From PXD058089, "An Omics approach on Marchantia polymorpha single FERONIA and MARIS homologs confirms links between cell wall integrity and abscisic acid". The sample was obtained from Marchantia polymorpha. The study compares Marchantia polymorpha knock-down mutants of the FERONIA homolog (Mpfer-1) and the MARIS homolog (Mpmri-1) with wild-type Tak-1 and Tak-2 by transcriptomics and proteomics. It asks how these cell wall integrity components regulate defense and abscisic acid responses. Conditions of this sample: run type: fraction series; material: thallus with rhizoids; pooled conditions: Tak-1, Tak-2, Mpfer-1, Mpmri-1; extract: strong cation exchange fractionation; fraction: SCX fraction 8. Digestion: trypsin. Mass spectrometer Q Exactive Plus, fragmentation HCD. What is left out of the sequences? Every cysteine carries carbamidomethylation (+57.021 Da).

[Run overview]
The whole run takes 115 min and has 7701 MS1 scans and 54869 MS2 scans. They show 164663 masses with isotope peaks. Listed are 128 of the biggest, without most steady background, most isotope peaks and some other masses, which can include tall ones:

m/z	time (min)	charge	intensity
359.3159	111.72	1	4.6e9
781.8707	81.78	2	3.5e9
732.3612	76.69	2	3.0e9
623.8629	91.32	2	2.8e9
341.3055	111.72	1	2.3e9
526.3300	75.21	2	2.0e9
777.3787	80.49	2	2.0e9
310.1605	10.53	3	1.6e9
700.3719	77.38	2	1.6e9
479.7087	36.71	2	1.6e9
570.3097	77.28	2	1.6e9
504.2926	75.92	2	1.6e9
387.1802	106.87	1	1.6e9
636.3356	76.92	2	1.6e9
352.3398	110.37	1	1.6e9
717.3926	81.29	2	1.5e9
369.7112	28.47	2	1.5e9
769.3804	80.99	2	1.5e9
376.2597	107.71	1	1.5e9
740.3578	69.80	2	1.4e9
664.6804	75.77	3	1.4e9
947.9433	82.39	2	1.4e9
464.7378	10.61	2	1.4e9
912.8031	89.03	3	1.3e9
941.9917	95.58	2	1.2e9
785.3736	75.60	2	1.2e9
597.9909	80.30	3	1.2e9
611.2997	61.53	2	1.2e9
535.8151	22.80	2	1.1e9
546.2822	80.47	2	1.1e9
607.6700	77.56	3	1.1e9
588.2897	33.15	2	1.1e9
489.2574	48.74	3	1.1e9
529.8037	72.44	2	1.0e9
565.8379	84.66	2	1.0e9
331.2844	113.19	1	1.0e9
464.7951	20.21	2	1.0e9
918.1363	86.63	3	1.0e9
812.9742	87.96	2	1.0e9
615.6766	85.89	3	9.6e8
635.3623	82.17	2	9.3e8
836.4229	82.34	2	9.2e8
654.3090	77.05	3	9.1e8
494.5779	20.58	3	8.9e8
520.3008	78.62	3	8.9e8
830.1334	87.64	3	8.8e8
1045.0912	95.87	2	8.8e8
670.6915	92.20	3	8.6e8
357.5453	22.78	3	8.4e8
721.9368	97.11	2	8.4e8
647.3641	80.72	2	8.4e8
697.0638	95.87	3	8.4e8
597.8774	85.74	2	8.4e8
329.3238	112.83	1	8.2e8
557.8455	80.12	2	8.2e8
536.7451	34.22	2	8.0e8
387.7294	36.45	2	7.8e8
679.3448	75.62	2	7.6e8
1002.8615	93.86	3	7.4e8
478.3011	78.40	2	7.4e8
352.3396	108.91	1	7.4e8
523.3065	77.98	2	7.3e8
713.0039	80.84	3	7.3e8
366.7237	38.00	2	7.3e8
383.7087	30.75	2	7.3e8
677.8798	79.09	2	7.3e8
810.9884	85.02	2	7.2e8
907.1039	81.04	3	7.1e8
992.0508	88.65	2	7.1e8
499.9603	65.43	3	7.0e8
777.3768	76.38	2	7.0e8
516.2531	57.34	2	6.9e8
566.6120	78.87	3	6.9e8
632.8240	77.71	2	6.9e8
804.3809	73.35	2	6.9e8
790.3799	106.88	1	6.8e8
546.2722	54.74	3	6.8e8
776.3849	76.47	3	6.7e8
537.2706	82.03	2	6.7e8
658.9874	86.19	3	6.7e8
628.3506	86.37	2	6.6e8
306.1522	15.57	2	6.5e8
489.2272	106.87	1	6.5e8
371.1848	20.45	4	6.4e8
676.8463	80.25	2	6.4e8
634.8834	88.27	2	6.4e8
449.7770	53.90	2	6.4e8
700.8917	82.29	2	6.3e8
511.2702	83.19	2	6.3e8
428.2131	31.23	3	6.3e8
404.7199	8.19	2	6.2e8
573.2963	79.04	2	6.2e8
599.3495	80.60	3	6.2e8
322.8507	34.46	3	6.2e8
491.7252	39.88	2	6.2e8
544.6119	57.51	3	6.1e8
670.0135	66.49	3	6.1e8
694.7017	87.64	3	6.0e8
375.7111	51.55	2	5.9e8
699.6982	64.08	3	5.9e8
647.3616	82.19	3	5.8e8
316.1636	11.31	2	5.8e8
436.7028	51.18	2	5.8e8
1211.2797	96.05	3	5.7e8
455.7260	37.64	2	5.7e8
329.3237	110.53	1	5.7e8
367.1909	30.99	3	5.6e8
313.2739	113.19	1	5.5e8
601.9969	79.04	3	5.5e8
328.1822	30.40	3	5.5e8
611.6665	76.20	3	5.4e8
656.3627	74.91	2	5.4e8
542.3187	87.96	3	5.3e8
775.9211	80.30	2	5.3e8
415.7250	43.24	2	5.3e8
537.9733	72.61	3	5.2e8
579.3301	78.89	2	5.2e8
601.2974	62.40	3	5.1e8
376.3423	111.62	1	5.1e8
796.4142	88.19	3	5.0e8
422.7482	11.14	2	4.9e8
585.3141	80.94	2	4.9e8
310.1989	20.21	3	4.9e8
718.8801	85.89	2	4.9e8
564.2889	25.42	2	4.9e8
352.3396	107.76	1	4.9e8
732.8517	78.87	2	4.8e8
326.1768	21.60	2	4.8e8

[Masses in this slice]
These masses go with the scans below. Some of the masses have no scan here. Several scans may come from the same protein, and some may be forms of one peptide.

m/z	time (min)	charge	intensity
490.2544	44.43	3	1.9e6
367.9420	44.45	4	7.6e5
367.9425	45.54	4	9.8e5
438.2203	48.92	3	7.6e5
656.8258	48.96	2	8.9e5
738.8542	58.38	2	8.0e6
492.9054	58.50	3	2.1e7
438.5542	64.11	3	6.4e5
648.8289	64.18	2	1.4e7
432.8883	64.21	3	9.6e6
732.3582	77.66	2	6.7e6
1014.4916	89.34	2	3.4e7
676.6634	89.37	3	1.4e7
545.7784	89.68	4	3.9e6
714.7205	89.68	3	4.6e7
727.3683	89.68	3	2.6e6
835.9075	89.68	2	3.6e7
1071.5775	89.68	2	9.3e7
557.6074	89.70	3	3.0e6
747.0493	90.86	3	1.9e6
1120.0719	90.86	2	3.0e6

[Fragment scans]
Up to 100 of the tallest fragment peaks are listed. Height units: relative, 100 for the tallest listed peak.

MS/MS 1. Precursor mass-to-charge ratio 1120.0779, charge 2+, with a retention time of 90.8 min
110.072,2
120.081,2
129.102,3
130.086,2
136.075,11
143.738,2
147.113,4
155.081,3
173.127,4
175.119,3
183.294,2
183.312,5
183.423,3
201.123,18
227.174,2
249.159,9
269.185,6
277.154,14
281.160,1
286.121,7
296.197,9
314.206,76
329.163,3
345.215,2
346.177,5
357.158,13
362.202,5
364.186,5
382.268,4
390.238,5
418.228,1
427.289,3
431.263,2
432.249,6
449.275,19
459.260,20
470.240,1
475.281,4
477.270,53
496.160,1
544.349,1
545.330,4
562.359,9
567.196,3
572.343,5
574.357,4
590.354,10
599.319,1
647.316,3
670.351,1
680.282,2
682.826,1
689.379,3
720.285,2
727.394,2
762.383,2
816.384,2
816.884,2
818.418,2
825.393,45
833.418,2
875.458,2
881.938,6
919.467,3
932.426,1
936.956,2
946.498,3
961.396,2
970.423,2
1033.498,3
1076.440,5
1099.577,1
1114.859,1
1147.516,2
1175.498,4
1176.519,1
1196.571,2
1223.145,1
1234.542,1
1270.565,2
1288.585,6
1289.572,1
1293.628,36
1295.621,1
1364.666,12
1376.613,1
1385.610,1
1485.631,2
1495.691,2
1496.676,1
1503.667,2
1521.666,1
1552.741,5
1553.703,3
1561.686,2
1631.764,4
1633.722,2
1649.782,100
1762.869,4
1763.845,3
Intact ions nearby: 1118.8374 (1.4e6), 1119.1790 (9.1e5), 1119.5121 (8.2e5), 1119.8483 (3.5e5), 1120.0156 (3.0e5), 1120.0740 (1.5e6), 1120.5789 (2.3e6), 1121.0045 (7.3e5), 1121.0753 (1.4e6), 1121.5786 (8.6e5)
Match: SLLYIPGMAPYNTEDVLSQK - good
From: Histidine kinase/HSP90-like ATPase domain-containing protein (AXG93_1217s1120, A0A176VSW0)
Annotated peaks: y1-H2O at 129.10; y1-NH3 at 130.09; immonium Y at 136.08; y1 at 147.11; PG internal at 155.08; a2 at 173.13; b2 at 201.12; LL internal at 227.17; LY-CO internal at 249.16; LY internal at 277.15; PGM internal at 286.12; b3-H2O at 296.20; b3 at 314.21; PGMA internal at 357.16; y3 at 362.20; LLY internal at 390.24; a4 at 449.28; b4-H2O at 459.26; y4 at 475.28; b4 at 477.27; a5 at 562.36; b5-H2O at 572.34; y5 at 574.36; b5 at 590.35; y11++ at 647.32; y12++ at 682.83; y6 at 689.38; PYNTED internal at 720.29; y15-H2O++ at 816.38; y15-NH3++ at 816.88; y7 at 818.42; y15++ at 825.39; b8 at 875.46; y16++ at 881.94; y8 at 919.47; b9 at 946.50; y9 at 1033.50; y10 at 1196.57; y11 at 1293.63; y12 at 1364.67; y13 at 1495.69; y14 at 1552.74; y15-H2O at 1631.76; y15 at 1649.78; y16 at 1762.87

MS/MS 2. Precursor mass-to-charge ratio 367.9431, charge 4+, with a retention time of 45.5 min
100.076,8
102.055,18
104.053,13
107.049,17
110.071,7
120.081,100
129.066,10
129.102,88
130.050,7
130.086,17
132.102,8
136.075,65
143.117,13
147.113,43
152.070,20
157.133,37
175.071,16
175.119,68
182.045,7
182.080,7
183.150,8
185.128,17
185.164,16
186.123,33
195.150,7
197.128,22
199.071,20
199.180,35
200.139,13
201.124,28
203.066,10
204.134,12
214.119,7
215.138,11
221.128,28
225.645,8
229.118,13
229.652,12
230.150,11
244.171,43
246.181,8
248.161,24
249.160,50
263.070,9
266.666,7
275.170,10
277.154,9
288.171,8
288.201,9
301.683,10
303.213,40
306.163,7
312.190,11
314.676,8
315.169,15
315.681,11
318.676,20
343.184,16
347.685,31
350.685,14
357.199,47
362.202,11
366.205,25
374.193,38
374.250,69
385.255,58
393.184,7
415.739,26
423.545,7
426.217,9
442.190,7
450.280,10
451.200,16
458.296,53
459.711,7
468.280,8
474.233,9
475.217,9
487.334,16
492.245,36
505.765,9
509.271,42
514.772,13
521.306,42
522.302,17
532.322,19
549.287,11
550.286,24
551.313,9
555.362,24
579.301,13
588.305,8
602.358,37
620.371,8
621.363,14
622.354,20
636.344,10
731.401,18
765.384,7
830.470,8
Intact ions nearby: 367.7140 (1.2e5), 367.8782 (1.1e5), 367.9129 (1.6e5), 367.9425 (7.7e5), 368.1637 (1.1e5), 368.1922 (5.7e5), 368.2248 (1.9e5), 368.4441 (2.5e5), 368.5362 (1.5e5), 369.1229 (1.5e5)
Match: KTFDM[+15.9949]VEDIAKR - firm
From: Histidine kinase/HSP90-like ATPase domain-containing protein (AXG93_1217s1120, A0A176VSW0)
Annotated peaks: immonium E at 102.06; immonium M at 104.05; immonium F at 120.08; y1 at 175.12; b2 at 230.15; y4++ at 244.17; y5++ at 301.68; y2 at 303.21; y6-H2O++ at 357.20; y6++ at 366.21; y3 at 374.25; y7++ at 415.74; b4-H2O at 474.23; b4-NH3 at 475.22; y4 at 487.33; b4 at 492.25; y5 at 602.36; y6 at 731.40; y7 at 830.47

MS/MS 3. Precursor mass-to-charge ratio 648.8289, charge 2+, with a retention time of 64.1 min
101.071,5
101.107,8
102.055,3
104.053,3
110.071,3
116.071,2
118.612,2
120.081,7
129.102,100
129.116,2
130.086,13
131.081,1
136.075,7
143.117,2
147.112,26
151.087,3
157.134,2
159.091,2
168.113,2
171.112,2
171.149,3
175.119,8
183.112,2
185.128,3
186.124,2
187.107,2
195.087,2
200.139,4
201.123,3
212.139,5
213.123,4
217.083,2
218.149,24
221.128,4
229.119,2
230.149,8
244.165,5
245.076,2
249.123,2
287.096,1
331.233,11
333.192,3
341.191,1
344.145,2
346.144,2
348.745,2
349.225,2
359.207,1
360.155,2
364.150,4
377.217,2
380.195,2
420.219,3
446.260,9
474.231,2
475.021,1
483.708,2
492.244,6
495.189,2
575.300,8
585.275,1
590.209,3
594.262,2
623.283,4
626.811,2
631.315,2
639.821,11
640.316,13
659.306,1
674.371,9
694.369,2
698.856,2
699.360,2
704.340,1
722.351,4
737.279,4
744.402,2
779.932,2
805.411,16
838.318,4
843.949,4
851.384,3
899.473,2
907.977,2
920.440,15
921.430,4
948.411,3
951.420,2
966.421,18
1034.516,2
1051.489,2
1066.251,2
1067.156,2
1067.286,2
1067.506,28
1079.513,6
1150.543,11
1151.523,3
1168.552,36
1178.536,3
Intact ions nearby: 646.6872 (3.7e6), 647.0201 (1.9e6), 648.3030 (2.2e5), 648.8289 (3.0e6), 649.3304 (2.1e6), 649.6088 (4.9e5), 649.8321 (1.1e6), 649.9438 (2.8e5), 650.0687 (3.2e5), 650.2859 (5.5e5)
Match: KTFDMVEDIAK - firm
From: Histidine kinase/HSP90-like ATPase domain-containing protein (AXG93_1217s1120, A0A176VSW0)
Annotated peaks: a1 at 101.11; immonium E at 102.06; immonium M at 104.05; immonium F at 120.08; y1-H2O at 129.10; y1-NH3 at 130.09; y1 at 147.11; IA-CO internal at 157.13; IA internal at 185.13; y2-H2O at 200.14; y2-NH3 at 201.12; b2-H2O at 212.14; b2-NH3 at 213.12; ED-CO internal at 217.08; y2 at 218.15; TF-CO internal at 221.13; VE internal at 229.12; b2 at 230.15; ED internal at 245.08; TF internal at 249.12; y3 at 331.23; VED internal at 344.15; DMV internal at 346.14; a3 at 349.23; b3-H2O at 359.21; MVE internal at 360.16; TFD internal at 364.15; b3 at 377.22; y4 at 446.26; b4-H2O at 474.23; b4 at 492.24; TFDM internal at 495.19; y5 at 575.30; b5 at 623.28; precursor-H2O++ at 639.82; precursor-NH3++ at 640.32; y6 at 674.37; b6-H2O at 704.34; b6 at 722.35; y7 at 805.41; y8 at 920.44; b8-H2O at 948.41; b8 at 966.42; y9 at 1067.51; b9 at 1079.51; b10 at 1150.54; y10-NH3 at 1151.52; y10 at 1168.55

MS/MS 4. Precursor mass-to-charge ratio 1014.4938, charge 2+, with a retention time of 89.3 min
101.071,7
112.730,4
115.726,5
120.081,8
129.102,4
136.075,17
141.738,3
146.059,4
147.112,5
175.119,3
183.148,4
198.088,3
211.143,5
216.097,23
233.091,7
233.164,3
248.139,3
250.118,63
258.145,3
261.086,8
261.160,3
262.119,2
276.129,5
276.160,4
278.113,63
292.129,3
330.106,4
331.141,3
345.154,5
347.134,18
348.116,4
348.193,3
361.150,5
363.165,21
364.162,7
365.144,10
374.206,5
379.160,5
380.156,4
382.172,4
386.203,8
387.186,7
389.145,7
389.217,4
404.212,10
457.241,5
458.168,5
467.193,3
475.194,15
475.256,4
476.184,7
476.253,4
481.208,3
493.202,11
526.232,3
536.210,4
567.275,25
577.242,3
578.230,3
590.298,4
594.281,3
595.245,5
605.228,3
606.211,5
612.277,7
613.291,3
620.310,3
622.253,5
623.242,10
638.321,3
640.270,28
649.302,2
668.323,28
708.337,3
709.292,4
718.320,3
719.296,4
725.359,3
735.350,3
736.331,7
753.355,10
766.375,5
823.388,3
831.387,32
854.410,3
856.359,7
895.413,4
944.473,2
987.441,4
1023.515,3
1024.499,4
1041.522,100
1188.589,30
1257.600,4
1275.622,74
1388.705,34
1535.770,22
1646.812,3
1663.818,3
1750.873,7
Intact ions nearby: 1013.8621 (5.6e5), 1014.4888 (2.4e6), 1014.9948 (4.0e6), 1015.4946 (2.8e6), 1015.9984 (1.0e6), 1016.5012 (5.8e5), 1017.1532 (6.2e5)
Match: NYSQFISFPIYTYQEK - firm
From: Histidine kinase/HSP90-like ATPase domain-containing protein (AXG93_1217s1120, A0A176VSW0)
Annotated peaks: immonium Q at 101.07; immonium F at 120.08; y1-H2O at 129.10; immonium Y at 136.08; y1 at 147.11; PI-CO internal at 183.15; SQ-H2O internal at 198.09; PI internal at 211.14; SQ internal at 216.10; FI-CO internal at 233.16; a2 at 250.12; y2-H2O at 258.15; b2-NH3 at 261.09; FI internal at 261.16; b2 at 278.11; YQ internal at 292.13; SQF-H2O internal at 345.15; b3-H2O at 347.13; b3-NH3 at 348.12; FIS internal at 348.19; YSQ-H2O internal at 361.15; SQF internal at 363.17; b3 at 365.14; PIY internal at 374.21; YSQ internal at 379.16; y3-H2O at 386.20; y3-NH3 at 387.19; QFI internal at 389.22; y3 at 404.21; b4-H2O at 475.19; PIYT internal at 475.26; b4 at 493.20; YSQF internal at 526.23; y4 at 567.28; a5 at 612.28; b5-NH3 at 623.24; y10++ at 638.32; b5 at 640.27; y5 at 668.32; a6 at 725.36; b6-H2O at 735.35; b6-NH3 at 736.33; b6 at 753.36; PIYTYQ internal at 766.38; y6 at 831.39; y7 at 944.47; y8-H2O at 1023.52; y8-NH3 at 1024.50; y8 at 1041.52; y9 at 1188.59; y10-H2O at 1257.60; y10 at 1275.62; y11 at 1388.71; y12 at 1535.77; y13-NH3 at 1646.81; y13 at 1663.82; y14 at 1750.87

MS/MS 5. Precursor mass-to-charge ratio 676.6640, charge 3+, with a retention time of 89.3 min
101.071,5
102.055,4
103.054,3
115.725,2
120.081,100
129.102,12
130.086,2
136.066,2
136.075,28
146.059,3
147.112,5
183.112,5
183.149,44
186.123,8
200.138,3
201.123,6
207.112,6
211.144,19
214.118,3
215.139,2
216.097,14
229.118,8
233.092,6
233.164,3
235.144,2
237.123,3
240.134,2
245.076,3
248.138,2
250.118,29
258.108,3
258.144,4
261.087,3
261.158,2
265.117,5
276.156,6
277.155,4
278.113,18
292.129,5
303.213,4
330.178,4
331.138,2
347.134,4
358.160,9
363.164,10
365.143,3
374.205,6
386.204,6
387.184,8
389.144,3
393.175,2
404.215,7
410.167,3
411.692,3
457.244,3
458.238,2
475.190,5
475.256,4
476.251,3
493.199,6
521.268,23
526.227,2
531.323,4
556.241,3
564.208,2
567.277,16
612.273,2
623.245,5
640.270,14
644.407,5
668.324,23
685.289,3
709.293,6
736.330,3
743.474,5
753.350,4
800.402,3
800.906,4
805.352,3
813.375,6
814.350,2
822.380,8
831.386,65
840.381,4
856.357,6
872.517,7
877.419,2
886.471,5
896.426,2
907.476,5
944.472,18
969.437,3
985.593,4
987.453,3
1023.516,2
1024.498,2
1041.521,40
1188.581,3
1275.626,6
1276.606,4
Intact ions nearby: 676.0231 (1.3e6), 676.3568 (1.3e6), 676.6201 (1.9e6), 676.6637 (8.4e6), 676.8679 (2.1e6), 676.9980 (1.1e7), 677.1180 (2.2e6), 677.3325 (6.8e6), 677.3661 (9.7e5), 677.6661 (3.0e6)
Same neutral mass as scan 4, at another charge and at about the same time. The peaks in common include scan 4's y3, y4, y5, y6, y7, y8, y9 and y10.
Match: NYSQFISFPIYTYQEK - firm
From: Histidine kinase/HSP90-like ATPase domain-containing protein (AXG93_1217s1120, A0A176VSW0)
Annotated peaks: immonium Q at 101.07; immonium E at 102.06; immonium F at 120.08; y1-H2O at 129.10; y1-NH3 at 130.09; immonium Y at 136.08; y1 at 147.11; IS-H2O internal at 183.11; PI-CO internal at 183.15; IS internal at 201.12; PI internal at 211.14; SQ internal at 216.10; FI-CO internal at 233.16; YT-CO internal at 237.12; a2 at 250.12; QE internal at 258.11; y2-H2O at 258.14; b2-NH3 at 261.09; FI internal at 261.16; YT internal at 265.12; y2 at 276.16; IY internal at 277.16; b2 at 278.11; YQ internal at 292.13; b3-H2O at 347.13; SQF internal at 363.16; b3 at 365.14; PIY internal at 374.21; y3-H2O at 386.20; y3-NH3 at 387.18; TYQ internal at 393.18; y3 at 404.22; b4-H2O at 475.19; PIYT internal at 475.26; SQFI internal at 476.25; b4 at 493.20; y8++ at 521.27; YSQF internal at 526.23; YTYQ internal at 556.24; y4 at 567.28; a5 at 612.27; b5-NH3 at 623.25; b5 at 640.27; y5 at 668.32; b6-NH3 at 736.33; b6 at 753.35; y6-H2O at 813.38; y6-NH3 at 814.35; b7-H2O at 822.38; y6 at 831.39; b7 at 840.38; y7 at 944.47; b8-H2O at 969.44; b8 at 987.45; y8-H2O at 1023.52; y8-NH3 at 1024.50; y8 at 1041.52; y9 at 1188.58; y10 at 1275.63

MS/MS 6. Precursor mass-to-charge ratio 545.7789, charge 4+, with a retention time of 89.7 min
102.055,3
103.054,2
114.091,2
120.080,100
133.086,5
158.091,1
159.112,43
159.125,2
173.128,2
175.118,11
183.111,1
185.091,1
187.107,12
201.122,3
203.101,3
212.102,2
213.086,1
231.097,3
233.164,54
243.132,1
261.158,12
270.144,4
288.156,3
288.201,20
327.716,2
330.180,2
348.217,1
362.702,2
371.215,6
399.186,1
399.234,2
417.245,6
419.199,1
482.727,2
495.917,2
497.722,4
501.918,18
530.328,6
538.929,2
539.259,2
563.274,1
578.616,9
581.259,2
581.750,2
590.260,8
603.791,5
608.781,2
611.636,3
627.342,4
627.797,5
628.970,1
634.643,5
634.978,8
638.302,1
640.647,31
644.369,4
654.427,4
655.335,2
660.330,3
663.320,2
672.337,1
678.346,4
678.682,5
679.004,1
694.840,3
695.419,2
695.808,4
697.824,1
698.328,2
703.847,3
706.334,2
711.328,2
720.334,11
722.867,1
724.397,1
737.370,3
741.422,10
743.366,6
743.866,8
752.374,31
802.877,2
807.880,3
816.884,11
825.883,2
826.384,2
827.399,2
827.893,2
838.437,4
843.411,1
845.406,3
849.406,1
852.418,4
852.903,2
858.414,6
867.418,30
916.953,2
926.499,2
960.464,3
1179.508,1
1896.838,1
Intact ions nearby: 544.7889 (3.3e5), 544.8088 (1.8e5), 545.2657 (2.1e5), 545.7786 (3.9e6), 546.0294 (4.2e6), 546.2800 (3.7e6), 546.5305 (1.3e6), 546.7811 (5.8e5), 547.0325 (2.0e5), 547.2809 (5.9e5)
Match: FLSVTEPSLLEANPNLEIR + a calcium ion in place of two protons (+37.947 Da) (site open) - good
From: Histidine kinase/HSP90-like ATPase domain-containing protein (AXG93_1217s1120, A0A176VSW0)
Annotated peaks: immonium E at 102.06; immonium F at 120.08; y1-NH3 at 158.09; SV-CO internal at 159.11; LS-CO internal at 173.13; y1 at 175.12; LS-H2O internal at 183.11; PS internal at 185.09; SV internal at 187.11; LS internal at 201.12; TE-CO internal at 203.10; NP internal at 212.10; TE-H2O internal at 213.09; TE internal at 231.10; a2 at 233.16; LE internal at 243.13; b2 at 261.16; SVT-H2O internal at 270.14; SVT internal at 288.16; y2 at 288.20; b3-H2O at 330.18; y6-NH3++ at 362.70; y6++ at 371.22; y3-H2O at 399.23; y3 at 417.25; y4 at 530.33; y10++ at 603.79; y5-NH3 at 627.34; y5 at 644.37; y11++ at 660.33; y12-H2O++ at 694.84; y12++ at 703.85; y6-NH3 at 724.40; y6 at 741.42; y13-H2O++ at 743.37; y13-NH3++ at 743.87; y13++ at 752.37; y7-NH3 at 838.44; y15-H2O++ at 858.41; y15++ at 867.42; y16++ at 916.95; y8 at 926.50; y17++ at 960.46

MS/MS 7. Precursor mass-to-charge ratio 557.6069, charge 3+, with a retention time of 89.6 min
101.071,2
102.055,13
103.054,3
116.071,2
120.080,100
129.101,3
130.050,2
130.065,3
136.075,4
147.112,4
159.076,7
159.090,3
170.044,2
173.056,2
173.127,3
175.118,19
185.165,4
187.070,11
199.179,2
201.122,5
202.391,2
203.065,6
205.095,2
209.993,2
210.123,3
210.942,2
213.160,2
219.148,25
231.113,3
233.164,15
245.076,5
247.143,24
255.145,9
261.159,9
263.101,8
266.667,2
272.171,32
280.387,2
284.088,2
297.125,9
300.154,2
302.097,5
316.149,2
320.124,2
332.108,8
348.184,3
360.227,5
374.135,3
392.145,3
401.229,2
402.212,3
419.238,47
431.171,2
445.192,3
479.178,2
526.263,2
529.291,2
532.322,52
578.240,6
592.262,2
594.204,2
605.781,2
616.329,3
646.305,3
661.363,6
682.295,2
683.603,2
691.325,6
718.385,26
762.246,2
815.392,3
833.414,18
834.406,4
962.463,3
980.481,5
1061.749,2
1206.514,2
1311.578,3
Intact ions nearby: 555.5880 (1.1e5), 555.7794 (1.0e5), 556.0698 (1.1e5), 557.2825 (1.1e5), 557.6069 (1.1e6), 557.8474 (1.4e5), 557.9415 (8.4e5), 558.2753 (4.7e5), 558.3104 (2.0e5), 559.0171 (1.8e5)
Match: VFISDEFDGELFPR - firm
From: Histidine kinase/HSP90-like ATPase domain-containing protein (AXG93_1217s1120, A0A176VSW0)
Annotated peaks: immonium E at 102.06; immonium F at 120.08; GE-CO internal at 159.08; DG internal at 173.06; IS-CO internal at 173.13; y1 at 175.12; GE internal at 187.07; IS internal at 201.12; SD internal at 203.07; y3++ at 210.12; a2 at 219.15; FI-CO internal at 233.16; DE internal at 245.08; b2 at 247.14; y2-NH3 at 255.15; FI internal at 261.16; FD internal at 263.10; y4++ at 266.67; y2 at 272.17; DGE-H2O internal at 284.09; GEL internal at 300.15; DGE internal at 302.10; ISD internal at 316.15; FDG internal at 320.12; SDE internal at 332.11; b3 at 360.23; DEF-H2O internal at 374.14; DEF internal at 392.15; y3-H2O at 401.23; y3-NH3 at 402.21; y3 at 419.24; ISDE internal at 445.19; SDEF internal at 479.18; y4 at 532.32; y5 at 661.36; b6 at 691.33; y6 at 718.39; y7 at 833.41; y8-H2O at 962.46; y8 at 980.48; y11 at 1311.58

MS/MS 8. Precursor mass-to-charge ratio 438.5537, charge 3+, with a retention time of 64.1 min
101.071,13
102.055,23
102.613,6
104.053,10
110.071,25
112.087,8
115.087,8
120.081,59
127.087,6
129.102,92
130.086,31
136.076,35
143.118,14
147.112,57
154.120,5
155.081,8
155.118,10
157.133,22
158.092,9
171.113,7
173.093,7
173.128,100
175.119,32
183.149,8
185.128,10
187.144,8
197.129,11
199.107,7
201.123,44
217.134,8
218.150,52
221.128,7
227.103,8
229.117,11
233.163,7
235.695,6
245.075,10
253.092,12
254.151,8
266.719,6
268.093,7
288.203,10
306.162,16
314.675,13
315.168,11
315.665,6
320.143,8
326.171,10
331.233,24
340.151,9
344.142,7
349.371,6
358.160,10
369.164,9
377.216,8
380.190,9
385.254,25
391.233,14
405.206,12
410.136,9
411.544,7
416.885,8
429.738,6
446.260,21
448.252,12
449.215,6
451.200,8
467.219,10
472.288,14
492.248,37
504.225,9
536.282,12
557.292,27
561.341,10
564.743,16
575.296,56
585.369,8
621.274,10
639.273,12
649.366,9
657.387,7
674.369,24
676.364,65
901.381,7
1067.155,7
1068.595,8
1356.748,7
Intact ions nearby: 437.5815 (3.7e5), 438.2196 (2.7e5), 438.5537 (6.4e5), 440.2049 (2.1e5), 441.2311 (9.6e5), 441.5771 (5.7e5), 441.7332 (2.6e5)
Match: KTFDM[+15.9949]VEDIAK at M+1 - firm
From: Histidine kinase/HSP90-like ATPase domain-containing protein (AXG93_1217s1120, A0A176VSW0)
Annotated peaks: immonium E at 102.06; immonium M at 104.05; immonium F at 120.08; y1-H2O at 129.10; y1-NH3 at 130.09; y1 at 147.11; y2-NH3 at 201.12; y2 at 218.15; b5++ at 320.14; y3 at 331.23; EDI-H2O internal at 340.15; VED internal at 344.14; EDI internal at 358.16; b3 at 377.22; FDM[+15.9949] internal at 410.14; precursor-CH4SO+++ at 416.89; y4 at 446.26; b4 at 492.25; y5-H2O at 557.29; y5 at 575.30; b5-H2O at 621.27; b5 at 639.27; y6 at 674.37

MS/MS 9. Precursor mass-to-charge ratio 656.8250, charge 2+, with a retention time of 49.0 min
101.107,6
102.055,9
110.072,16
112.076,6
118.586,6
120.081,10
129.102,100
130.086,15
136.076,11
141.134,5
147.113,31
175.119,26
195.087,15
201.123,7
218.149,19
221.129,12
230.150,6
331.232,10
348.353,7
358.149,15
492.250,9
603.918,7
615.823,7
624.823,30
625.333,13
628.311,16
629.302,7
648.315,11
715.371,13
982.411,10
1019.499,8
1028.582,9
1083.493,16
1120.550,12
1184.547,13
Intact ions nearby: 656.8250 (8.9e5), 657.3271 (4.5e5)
Against scan 3, this peptide measures about 15.99 Da heavier. Recurring here: that scan's b2, b4, y1, y2 and y3. Moved by the same mass: that scan's b8 to 982.41, y9 to 1083.49, y10 to 1184.55.
Match: KTFDM[+15.9949]VEDIAK - firm
From: Histidine kinase/HSP90-like ATPase domain-containing protein (AXG93_1217s1120, A0A176VSW0)
Annotated peaks: a1 at 101.11; immonium E at 102.06; immonium F at 120.08; y1-H2O at 129.10; y1-NH3 at 130.09; y1 at 147.11; y2-NH3 at 201.12; y2 at 218.15; b2 at 230.15; y3 at 331.23; b4 at 492.25; precursor-CH4SO++ at 624.82; precursor-NH3++ at 648.32; b8 at 982.41; y9-CH4SO at 1019.50; y9 at 1083.49; y10-CH4SO at 1120.55; y10 at 1184.55

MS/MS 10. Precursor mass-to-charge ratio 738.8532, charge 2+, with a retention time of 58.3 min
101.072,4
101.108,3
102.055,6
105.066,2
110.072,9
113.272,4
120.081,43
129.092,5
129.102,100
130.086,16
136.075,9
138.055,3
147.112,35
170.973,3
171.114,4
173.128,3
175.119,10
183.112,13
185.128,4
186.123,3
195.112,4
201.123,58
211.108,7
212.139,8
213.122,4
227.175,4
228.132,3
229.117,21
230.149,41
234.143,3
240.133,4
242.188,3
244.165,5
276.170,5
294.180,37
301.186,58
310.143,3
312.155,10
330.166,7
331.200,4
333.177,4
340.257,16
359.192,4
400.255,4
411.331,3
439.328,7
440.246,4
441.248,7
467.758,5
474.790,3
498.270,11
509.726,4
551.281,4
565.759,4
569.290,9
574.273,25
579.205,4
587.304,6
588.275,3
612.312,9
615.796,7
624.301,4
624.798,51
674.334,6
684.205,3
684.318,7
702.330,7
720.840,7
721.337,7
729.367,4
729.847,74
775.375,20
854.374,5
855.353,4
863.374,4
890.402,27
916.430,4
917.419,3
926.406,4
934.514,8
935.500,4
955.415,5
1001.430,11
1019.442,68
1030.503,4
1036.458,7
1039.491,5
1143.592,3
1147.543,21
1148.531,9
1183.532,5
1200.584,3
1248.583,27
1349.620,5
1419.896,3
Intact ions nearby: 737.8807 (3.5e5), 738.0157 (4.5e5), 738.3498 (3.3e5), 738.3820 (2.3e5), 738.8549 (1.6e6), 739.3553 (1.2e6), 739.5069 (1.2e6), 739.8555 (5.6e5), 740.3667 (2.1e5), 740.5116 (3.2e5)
Match: EVTKEDYNGFFK - firm
From: Histidine kinase/HSP90-like ATPase domain-containing protein (AXG93_1217s1120, A0A176VSW0)
Annotated peaks: immonium K at 101.11; a1 at 102.06; immonium F at 120.08; y1-H2O at 129.10; y1-NH3 at 130.09; immonium Y at 136.08; y1 at 147.11; a2 at 201.12; b2-H2O at 211.11; TK-H2O internal at 212.14; b2 at 229.12; TK internal at 230.15; y2-H2O at 276.17; y2 at 294.18; b3-H2O at 312.16; b3 at 330.17; TKE internal at 359.19; b4-H2O at 440.25; y3 at 441.25; y4 at 498.27; b9-H2O++ at 509.73; y9-NH3++ at 565.76; b5-H2O at 569.29; y9++ at 574.27; b5 at 587.30; y5 at 612.31; y10-H2O++ at 615.80; y10++ at 624.80; y11++ at 674.33; b6-H2O at 684.32; b6 at 702.33; precursor-H2O++ at 729.85; y6 at 775.38; y7 at 890.40; y8-H2O at 1001.43; y8 at 1019.44; b9 at 1036.46; y9 at 1147.54; b10 at 1183.53; y10 at 1248.58

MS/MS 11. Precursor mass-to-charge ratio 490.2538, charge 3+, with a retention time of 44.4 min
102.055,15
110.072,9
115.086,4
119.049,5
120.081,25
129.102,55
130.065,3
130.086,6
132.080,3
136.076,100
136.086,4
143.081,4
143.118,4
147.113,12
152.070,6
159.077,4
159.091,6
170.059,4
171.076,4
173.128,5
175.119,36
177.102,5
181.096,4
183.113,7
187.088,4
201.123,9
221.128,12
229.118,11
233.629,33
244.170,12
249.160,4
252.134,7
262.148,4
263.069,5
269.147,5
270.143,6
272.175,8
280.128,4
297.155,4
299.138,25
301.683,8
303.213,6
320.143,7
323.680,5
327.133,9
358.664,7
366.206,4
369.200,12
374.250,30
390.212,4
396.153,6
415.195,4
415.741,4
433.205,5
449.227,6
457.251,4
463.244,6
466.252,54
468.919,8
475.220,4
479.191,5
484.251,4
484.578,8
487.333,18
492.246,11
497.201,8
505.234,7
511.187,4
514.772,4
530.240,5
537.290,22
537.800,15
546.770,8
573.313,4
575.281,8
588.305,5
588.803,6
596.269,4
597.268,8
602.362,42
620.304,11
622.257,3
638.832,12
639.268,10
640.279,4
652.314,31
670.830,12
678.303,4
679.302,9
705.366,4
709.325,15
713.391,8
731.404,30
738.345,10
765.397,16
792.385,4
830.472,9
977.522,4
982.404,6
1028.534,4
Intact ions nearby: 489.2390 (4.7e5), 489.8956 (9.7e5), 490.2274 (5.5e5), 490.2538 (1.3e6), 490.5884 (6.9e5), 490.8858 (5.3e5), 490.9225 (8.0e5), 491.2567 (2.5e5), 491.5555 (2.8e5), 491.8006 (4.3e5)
Same neutral mass as scan 2, in a different charge state. The peaks in common include that scan's y4, y4++, y5, y5++, y6, y6++, y7 and y7++.
Match: KTFDM[+15.9949]VEDIAKR - firm
From: Histidine kinase/HSP90-like ATPase domain-containing protein (AXG93_1217s1120, A0A176VSW0)
Annotated peaks: immonium E at 102.06; immonium F at 120.08; y1 at 175.12; y4++ at 244.17; y5++ at 301.68; y2 at 303.21; b5++ at 320.14; y6++ at 366.21; y3 at 374.25; y7++ at 415.74; precursor-CH4SO+++ at 468.92; b4-NH3 at 475.22; precursor-H2O+++ at 484.25; precursor-NH3+++ at 484.58; y4 at 487.33; b4 at 492.25; TFDM[+15.9949] internal at 511.19; y9-CH4SO++ at 514.77; y9++ at 546.77; b5-CH4SO at 575.28; y10-CH4SO++ at 588.31; y10-CH4SO++ iso1 at 588.80; y5 at 602.36; y10++ at 620.30; b5-NH3 at 622.26; y11-CH4SO++ at 638.83; y11++ at 670.83; y6-H2O at 713.39; y6 at 731.40; b6 at 738.35; y7 at 830.47; b8 at 982.40; y9-CH4SO at 1028.53

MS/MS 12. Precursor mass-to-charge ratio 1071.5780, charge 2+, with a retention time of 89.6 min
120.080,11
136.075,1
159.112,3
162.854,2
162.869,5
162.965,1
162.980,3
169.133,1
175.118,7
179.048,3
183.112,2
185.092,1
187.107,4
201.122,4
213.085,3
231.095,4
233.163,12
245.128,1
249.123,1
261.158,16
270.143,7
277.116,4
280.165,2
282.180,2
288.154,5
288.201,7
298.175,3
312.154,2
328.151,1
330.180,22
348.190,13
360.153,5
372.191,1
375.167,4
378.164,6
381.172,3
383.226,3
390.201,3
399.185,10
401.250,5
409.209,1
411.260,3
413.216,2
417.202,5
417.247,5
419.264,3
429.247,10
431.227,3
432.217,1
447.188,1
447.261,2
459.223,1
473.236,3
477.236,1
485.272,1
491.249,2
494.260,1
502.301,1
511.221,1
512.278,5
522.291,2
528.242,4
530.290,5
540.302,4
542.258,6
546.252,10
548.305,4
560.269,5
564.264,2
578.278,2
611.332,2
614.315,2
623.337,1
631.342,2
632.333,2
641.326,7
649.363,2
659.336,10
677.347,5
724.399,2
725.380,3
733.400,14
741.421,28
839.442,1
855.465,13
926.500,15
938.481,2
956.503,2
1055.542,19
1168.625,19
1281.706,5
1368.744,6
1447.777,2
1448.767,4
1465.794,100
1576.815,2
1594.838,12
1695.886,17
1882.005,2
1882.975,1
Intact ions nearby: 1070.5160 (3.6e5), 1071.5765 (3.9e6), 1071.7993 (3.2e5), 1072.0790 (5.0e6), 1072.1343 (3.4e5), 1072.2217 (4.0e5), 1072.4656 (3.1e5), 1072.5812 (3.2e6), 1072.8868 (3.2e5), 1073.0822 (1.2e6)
Relative to scan 6, the neutral mass is about 37.95 Da lighter. The peaks in common include that scan's b2, y1, y2, y3, y6 and y8. Shifted by that mass, divided by the ion's charge: scan 6's y13++ to 733.40.
Match: FLSVTEPSLLEANPNLEIR - firm
From: Histidine kinase/HSP90-like ATPase domain-containing protein (AXG93_1217s1120, A0A176VSW0)
Annotated peaks: immonium F at 120.08; SV-CO internal at 159.11; y1 at 175.12; LS-H2O internal at 183.11; PS internal at 185.09; SV internal at 187.11; LS internal at 201.12; TE-H2O internal at 213.09; TE internal at 231.10; a2 at 233.16; b2 at 261.16; SVT-H2O internal at 270.14; PSL-H2O internal at 280.17; SVT internal at 288.15; y2 at 288.20; PSL internal at 298.18; TEP internal at 328.15; b3-H2O at 330.18; b3 at 348.19; PSLL internal at 411.26; y3 at 417.25; a4 at 419.26; b4-H2O at 429.25; b4 at 447.26; b5-H2O at 530.29; PSLLE internal at 540.30; b5 at 548.31; PSLLEA internal at 611.33; b6-H2O at 659.34; b6 at 677.35; y6-NH3 at 724.40; y13++ at 733.40; y6 at 741.42; y15-H2O++ at 839.44; y7 at 855.47; y8 at 926.50; b9-H2O at 956.50; y9 at 1055.54; y10 at 1168.63; y11 at 1281.71; y12 at 1368.74; y13-H2O at 1447.78; y13-NH3 at 1448.77; y13 at 1465.79; y14-H2O at 1576.82; y14 at 1594.84; y15 at 1695.89

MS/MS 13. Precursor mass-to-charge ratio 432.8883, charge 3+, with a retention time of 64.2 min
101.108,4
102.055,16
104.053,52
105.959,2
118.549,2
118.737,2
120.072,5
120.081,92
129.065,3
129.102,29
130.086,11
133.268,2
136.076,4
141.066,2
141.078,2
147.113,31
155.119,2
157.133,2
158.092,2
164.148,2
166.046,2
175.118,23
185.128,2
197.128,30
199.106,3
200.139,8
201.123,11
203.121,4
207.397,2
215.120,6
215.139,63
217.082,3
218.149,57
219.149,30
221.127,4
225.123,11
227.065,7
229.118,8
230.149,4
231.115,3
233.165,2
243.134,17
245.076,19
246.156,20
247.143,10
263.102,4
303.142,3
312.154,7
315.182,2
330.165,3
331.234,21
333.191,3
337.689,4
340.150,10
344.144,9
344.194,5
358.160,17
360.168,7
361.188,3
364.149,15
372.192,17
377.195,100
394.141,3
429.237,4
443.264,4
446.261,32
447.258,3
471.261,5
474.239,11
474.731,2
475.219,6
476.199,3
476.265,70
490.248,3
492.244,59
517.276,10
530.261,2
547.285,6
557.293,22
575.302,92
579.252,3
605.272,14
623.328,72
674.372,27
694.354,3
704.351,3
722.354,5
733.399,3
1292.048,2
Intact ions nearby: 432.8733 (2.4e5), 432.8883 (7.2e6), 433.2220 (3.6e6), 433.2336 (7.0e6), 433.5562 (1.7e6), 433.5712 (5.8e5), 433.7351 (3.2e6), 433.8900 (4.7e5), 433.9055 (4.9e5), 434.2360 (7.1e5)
Same neutral mass as scan 3, in a different charge state and at about the same time. The peaks in common include scan 3's b4, b6, y1, y2, y3, y4, y5 and y6.
Match: KTFDMVEDIAK - firm
From: Histidine kinase/HSP90-like ATPase domain-containing protein (AXG93_1217s1120, A0A176VSW0)
Annotated peaks: a1 at 101.11; immonium E at 102.06; immonium M at 104.05; immonium F at 120.08; y1-H2O at 129.10; y1-NH3 at 130.09; y1 at 147.11; IA-CO internal at 157.13; IA internal at 185.13; y2-H2O at 200.14; y2-NH3 at 201.12; MV-CO internal at 203.12; y4-NH3++ at 215.12; ED-CO internal at 217.08; y2 at 218.15; ED-H2O internal at 227.07; VE internal at 229.12; b2 at 230.15; MV internal at 231.12; ED internal at 245.08; FD internal at 263.10; b5-H2O++ at 303.14; y3 at 331.23; y6++ at 337.69; EDI-H2O internal at 340.15; VED internal at 344.14; EDI internal at 358.16; TFD internal at 364.15; FDM internal at 394.14; y4-NH3 at 429.24; y4 at 446.26; b4-H2O at 474.24; b4-NH3 at 475.22; b4 at 492.24; y5-H2O at 557.29; y5 at 575.30; b5-H2O at 605.27; y6 at 674.37; a6 at 694.35; b6 at 722.35

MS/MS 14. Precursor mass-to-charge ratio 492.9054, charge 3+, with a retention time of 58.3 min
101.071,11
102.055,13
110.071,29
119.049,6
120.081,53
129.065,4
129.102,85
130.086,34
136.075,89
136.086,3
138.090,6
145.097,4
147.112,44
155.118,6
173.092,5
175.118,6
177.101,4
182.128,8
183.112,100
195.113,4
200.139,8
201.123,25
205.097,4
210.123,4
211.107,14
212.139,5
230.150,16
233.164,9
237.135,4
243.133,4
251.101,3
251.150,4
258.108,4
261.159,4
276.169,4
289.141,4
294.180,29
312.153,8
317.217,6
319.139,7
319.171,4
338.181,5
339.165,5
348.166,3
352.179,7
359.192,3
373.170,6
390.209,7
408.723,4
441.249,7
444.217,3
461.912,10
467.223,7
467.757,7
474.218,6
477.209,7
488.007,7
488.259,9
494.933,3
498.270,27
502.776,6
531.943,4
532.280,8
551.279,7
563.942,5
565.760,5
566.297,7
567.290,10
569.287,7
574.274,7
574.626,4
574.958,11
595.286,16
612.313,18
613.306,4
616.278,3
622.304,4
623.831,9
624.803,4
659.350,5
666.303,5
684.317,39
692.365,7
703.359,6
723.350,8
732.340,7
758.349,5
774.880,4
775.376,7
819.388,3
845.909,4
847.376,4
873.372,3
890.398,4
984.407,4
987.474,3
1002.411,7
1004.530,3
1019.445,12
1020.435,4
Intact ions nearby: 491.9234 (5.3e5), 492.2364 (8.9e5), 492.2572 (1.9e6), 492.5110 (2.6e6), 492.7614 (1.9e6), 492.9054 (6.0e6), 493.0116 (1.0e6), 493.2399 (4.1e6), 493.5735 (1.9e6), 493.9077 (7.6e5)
Same neutral mass as scan 10, at another charge and at about the same time. Shared peaks include that scan's y3, y4, y5, y6, y7, y8, y9++ and y10++.
Match: EVTKEDYNGFFK - firm
From: Histidine kinase/HSP90-like ATPase domain-containing protein (AXG93_1217s1120, A0A176VSW0)
Annotated peaks: a1 at 102.06; immonium F at 120.08; y1-H2O at 129.10; y1-NH3 at 130.09; immonium Y at 136.08; y1 at 147.11; GF-CO internal at 177.10; a2 at 201.12; GF internal at 205.10; b2-H2O at 211.11; TK-H2O internal at 212.14; TK internal at 230.15; y2-H2O at 276.17; y2 at 294.18; b3-H2O at 312.15; NGF internal at 319.14; TKE internal at 359.19; KED internal at 373.17; y3 at 441.25; TKED internal at 474.22; y4 at 498.27; y9-NH3++ at 565.76; b5-H2O at 569.29; y9++ at 574.27; y5-NH3 at 595.29; y5 at 612.31; y10-NH3++ at 616.28; y10++ at 624.80; b6-H2O at 684.32; y6-NH3 at 758.35; y6 at 775.38; b7-H2O at 847.38; y7-NH3 at 873.37; y7 at 890.40; y8-NH3 at 1002.41; y8 at 1019.45

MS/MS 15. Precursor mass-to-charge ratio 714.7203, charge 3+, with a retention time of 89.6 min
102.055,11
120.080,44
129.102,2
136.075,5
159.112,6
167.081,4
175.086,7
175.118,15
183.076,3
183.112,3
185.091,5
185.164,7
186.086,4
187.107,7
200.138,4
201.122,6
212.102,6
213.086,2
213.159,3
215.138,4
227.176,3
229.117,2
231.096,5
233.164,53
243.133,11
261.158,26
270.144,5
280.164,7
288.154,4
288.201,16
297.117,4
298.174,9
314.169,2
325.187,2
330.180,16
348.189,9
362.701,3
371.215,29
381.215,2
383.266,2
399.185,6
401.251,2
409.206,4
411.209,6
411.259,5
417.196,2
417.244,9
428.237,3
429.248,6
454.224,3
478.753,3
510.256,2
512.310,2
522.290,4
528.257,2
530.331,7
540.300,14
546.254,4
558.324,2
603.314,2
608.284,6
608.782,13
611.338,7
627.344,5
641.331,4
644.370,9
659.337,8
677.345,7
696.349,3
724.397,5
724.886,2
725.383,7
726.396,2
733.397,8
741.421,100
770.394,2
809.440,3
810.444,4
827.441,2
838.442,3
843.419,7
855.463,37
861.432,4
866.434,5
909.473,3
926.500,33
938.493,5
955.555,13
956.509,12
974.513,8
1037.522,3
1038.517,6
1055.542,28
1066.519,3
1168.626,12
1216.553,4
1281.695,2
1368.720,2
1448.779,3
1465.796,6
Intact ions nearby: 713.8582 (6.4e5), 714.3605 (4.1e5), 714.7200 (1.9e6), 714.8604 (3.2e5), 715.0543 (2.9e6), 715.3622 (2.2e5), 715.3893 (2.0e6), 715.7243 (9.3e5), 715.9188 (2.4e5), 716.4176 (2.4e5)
The same neutral mass as scan 12, in a different charge state and at about the same time. The peaks in common include that scan's y3, y6, y7, y8, y9, y10, y13 and y13++.
Match: FLSVTEPSLLEANPNLEIR - firm
From: Histidine kinase/HSP90-like ATPase domain-containing protein (AXG93_1217s1120, A0A176VSW0)
Annotated peaks: immonium E at 102.06; immonium F at 120.08; SV-CO internal at 159.11; PS-H2O internal at 167.08; y1 at 175.12; LS-H2O internal at 183.11; PS internal at 185.09; AN internal at 186.09; SV internal at 187.11; LS internal at 201.12; NP internal at 212.10; TE-H2O internal at 213.09; LE-CO internal at 215.14; LL internal at 227.18; TE internal at 231.10; a2 at 233.16; LE internal at 243.13; b2 at 261.16; SVT-H2O internal at 270.14; PSL-H2O internal at 280.16; SVT internal at 288.15; y2 at 288.20; PSL internal at 298.17; LEA internal at 314.17; PNL internal at 325.19; b3-H2O at 330.18; b3 at 348.19; y6-NH3++ at 362.70; y6++ at 371.22; PSLL internal at 411.26; SVTE internal at 417.20; y3 at 417.24; y7++ at 428.24; b4-H2O at 429.25; PNLE internal at 454.22; y4 at 530.33; PSLLE internal at 540.30; PSLLEA internal at 611.34; y5-NH3 at 627.34; y5 at 644.37; b6-H2O at 659.34; b6 at 677.35; y6-NH3 at 724.40; y13-NH3++ at 724.89; y13++ at 733.40; y6 at 741.42; y7-NH3 at 838.44; b8-H2O at 843.42; y7 at 855.46; b8 at 861.43; y8-NH3 at 909.47; y8 at 926.50; b9-H2O at 956.51; b9 at 974.51; y9-NH3 at 1038.52; y9 at 1055.54; y10 at 1168.63; y13-NH3 at 1448.78; y13 at 1465.80

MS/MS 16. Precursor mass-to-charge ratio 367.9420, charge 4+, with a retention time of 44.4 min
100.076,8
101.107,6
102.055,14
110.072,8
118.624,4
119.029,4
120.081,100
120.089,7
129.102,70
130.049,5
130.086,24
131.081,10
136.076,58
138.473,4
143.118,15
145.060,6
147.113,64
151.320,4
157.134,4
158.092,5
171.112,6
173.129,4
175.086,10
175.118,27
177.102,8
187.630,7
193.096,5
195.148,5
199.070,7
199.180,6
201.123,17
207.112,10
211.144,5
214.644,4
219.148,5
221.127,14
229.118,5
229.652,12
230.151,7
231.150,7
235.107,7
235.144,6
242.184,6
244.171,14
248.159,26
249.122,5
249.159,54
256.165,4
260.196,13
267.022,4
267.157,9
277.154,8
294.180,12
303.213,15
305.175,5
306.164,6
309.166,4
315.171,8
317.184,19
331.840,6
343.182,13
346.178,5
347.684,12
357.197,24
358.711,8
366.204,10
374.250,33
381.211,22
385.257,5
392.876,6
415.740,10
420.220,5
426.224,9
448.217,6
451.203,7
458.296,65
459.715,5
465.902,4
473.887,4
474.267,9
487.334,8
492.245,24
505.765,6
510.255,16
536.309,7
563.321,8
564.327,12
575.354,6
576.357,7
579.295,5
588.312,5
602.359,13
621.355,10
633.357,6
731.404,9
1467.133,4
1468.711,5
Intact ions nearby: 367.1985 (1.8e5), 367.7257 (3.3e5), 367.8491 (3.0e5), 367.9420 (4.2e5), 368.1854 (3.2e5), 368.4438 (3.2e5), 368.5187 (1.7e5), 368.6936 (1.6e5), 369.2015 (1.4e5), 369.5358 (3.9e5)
Same neutral mass as scan 11, in a different charge state and at about the same time. Recurring here: scan 11's y2, y3, y4, y4++, y5, y6, y6++ and y7++.
Match: KTFDM[+15.9949]VEDIAKR - firm
From: Histidine kinase/HSP90-like ATPase domain-containing protein (AXG93_1217s1120, A0A176VSW0)
Annotated peaks: a1 at 101.11; immonium E at 102.06; immonium F at 120.08; y1-NH3 at 158.09; y1 at 175.12; y3++ at 187.63; b2 at 230.15; y4++ at 244.17; y2 at 303.21; y6-H2O++ at 357.20; y6++ at 366.20; y3 at 374.25; y7++ at 415.74; y4 at 487.33; b4 at 492.25; y5 at 602.36; y6 at 731.40

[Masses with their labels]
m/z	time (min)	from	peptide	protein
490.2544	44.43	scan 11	KTFDM[+15.9949]VEDIAKR	Histidine kinase/HSP90-like ATPase domain-containing protein (A0A176VSW0)
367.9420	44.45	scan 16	KTFDM[+15.9949]VEDIAKR	Histidine kinase/HSP90-like ATPase domain-containing protein (A0A176VSW0)
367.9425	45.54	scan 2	KTFDM[+15.9949]VEDIAKR	Histidine kinase/HSP90-like ATPase domain-containing protein (A0A176VSW0)
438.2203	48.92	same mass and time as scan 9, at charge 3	KTFDM[+15.9949]VEDIAK	Histidine kinase/HSP90-like ATPase domain-containing protein (A0A176VSW0)
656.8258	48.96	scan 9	KTFDM[+15.9949]VEDIAK	Histidine kinase/HSP90-like ATPase domain-containing protein (A0A176VSW0)
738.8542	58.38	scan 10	EVTKEDYNGFFK	Histidine kinase/HSP90-like ATPase domain-containing protein (A0A176VSW0)
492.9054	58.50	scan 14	EVTKEDYNGFFK	Histidine kinase/HSP90-like ATPase domain-containing protein (A0A176VSW0)
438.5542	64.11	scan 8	KTFDM[+15.9949]VEDIAK at M+1	Histidine kinase/HSP90-like ATPase domain-containing protein (A0A176VSW0)
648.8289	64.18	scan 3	KTFDMVEDIAK	Histidine kinase/HSP90-like ATPase domain-containing protein (A0A176VSW0)
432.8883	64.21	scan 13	KTFDMVEDIAK	Histidine kinase/HSP90-like ATPase domain-containing protein (A0A176VSW0)
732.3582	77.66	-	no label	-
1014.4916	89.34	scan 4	NYSQFISFPIYTYQEK	Histidine kinase/HSP90-like ATPase domain-containing protein (A0A176VSW0)
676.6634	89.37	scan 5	NYSQFISFPIYTYQEK	Histidine kinase/HSP90-like ATPase domain-containing protein (A0A176VSW0)
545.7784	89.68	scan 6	FLSVTEPSLLEANPNLEIR with a calcium ion in place of two protons (+37.947 Da) (unlocalised)	Histidine kinase/HSP90-like ATPase domain-containing protein (A0A176VSW0)
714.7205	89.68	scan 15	FLSVTEPSLLEANPNLEIR	Histidine kinase/HSP90-like ATPase domain-containing protein (A0A176VSW0)
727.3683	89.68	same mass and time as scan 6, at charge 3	FLSVTEPSLLEANPNLEIR with a calcium ion in place of two protons (+37.947 Da); the site is not settled	Histidine kinase/HSP90-like ATPase domain-containing protein (A0A176VSW0)
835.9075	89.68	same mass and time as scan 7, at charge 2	VFISDEFDGELFPR	Histidine kinase/HSP90-like ATPase domain-containing protein (A0A176VSW0)
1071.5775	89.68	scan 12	FLSVTEPSLLEANPNLEIR	Histidine kinase/HSP90-like ATPase domain-containing protein (A0A176VSW0)
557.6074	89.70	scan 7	VFISDEFDGELFPR	Histidine kinase/HSP90-like ATPase domain-containing protein (A0A176VSW0)
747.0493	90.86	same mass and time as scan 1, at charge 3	SLLYIPGMAPYNTEDVLSQK	Histidine kinase/HSP90-like ATPase domain-containing protein (A0A176VSW0)
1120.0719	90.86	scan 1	SLLYIPGMAPYNTEDVLSQK	Histidine kinase/HSP90-like ATPase domain-containing protein (A0A176VSW0)

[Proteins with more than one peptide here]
- Scans 1, 2, 3, 4, 5, 6, 7, 8, 9, 10, 11, 12, 13, 14, 15 and 16: 7 peptides of Histidine kinase/HSP90-like ATPase domain-containing protein (AXG93_1217s1120, A0A176VSW0). These scans cover residues 174-192, 332-347, 396-407, 432-451, 462-475 and 514-525 of its 1444 residues.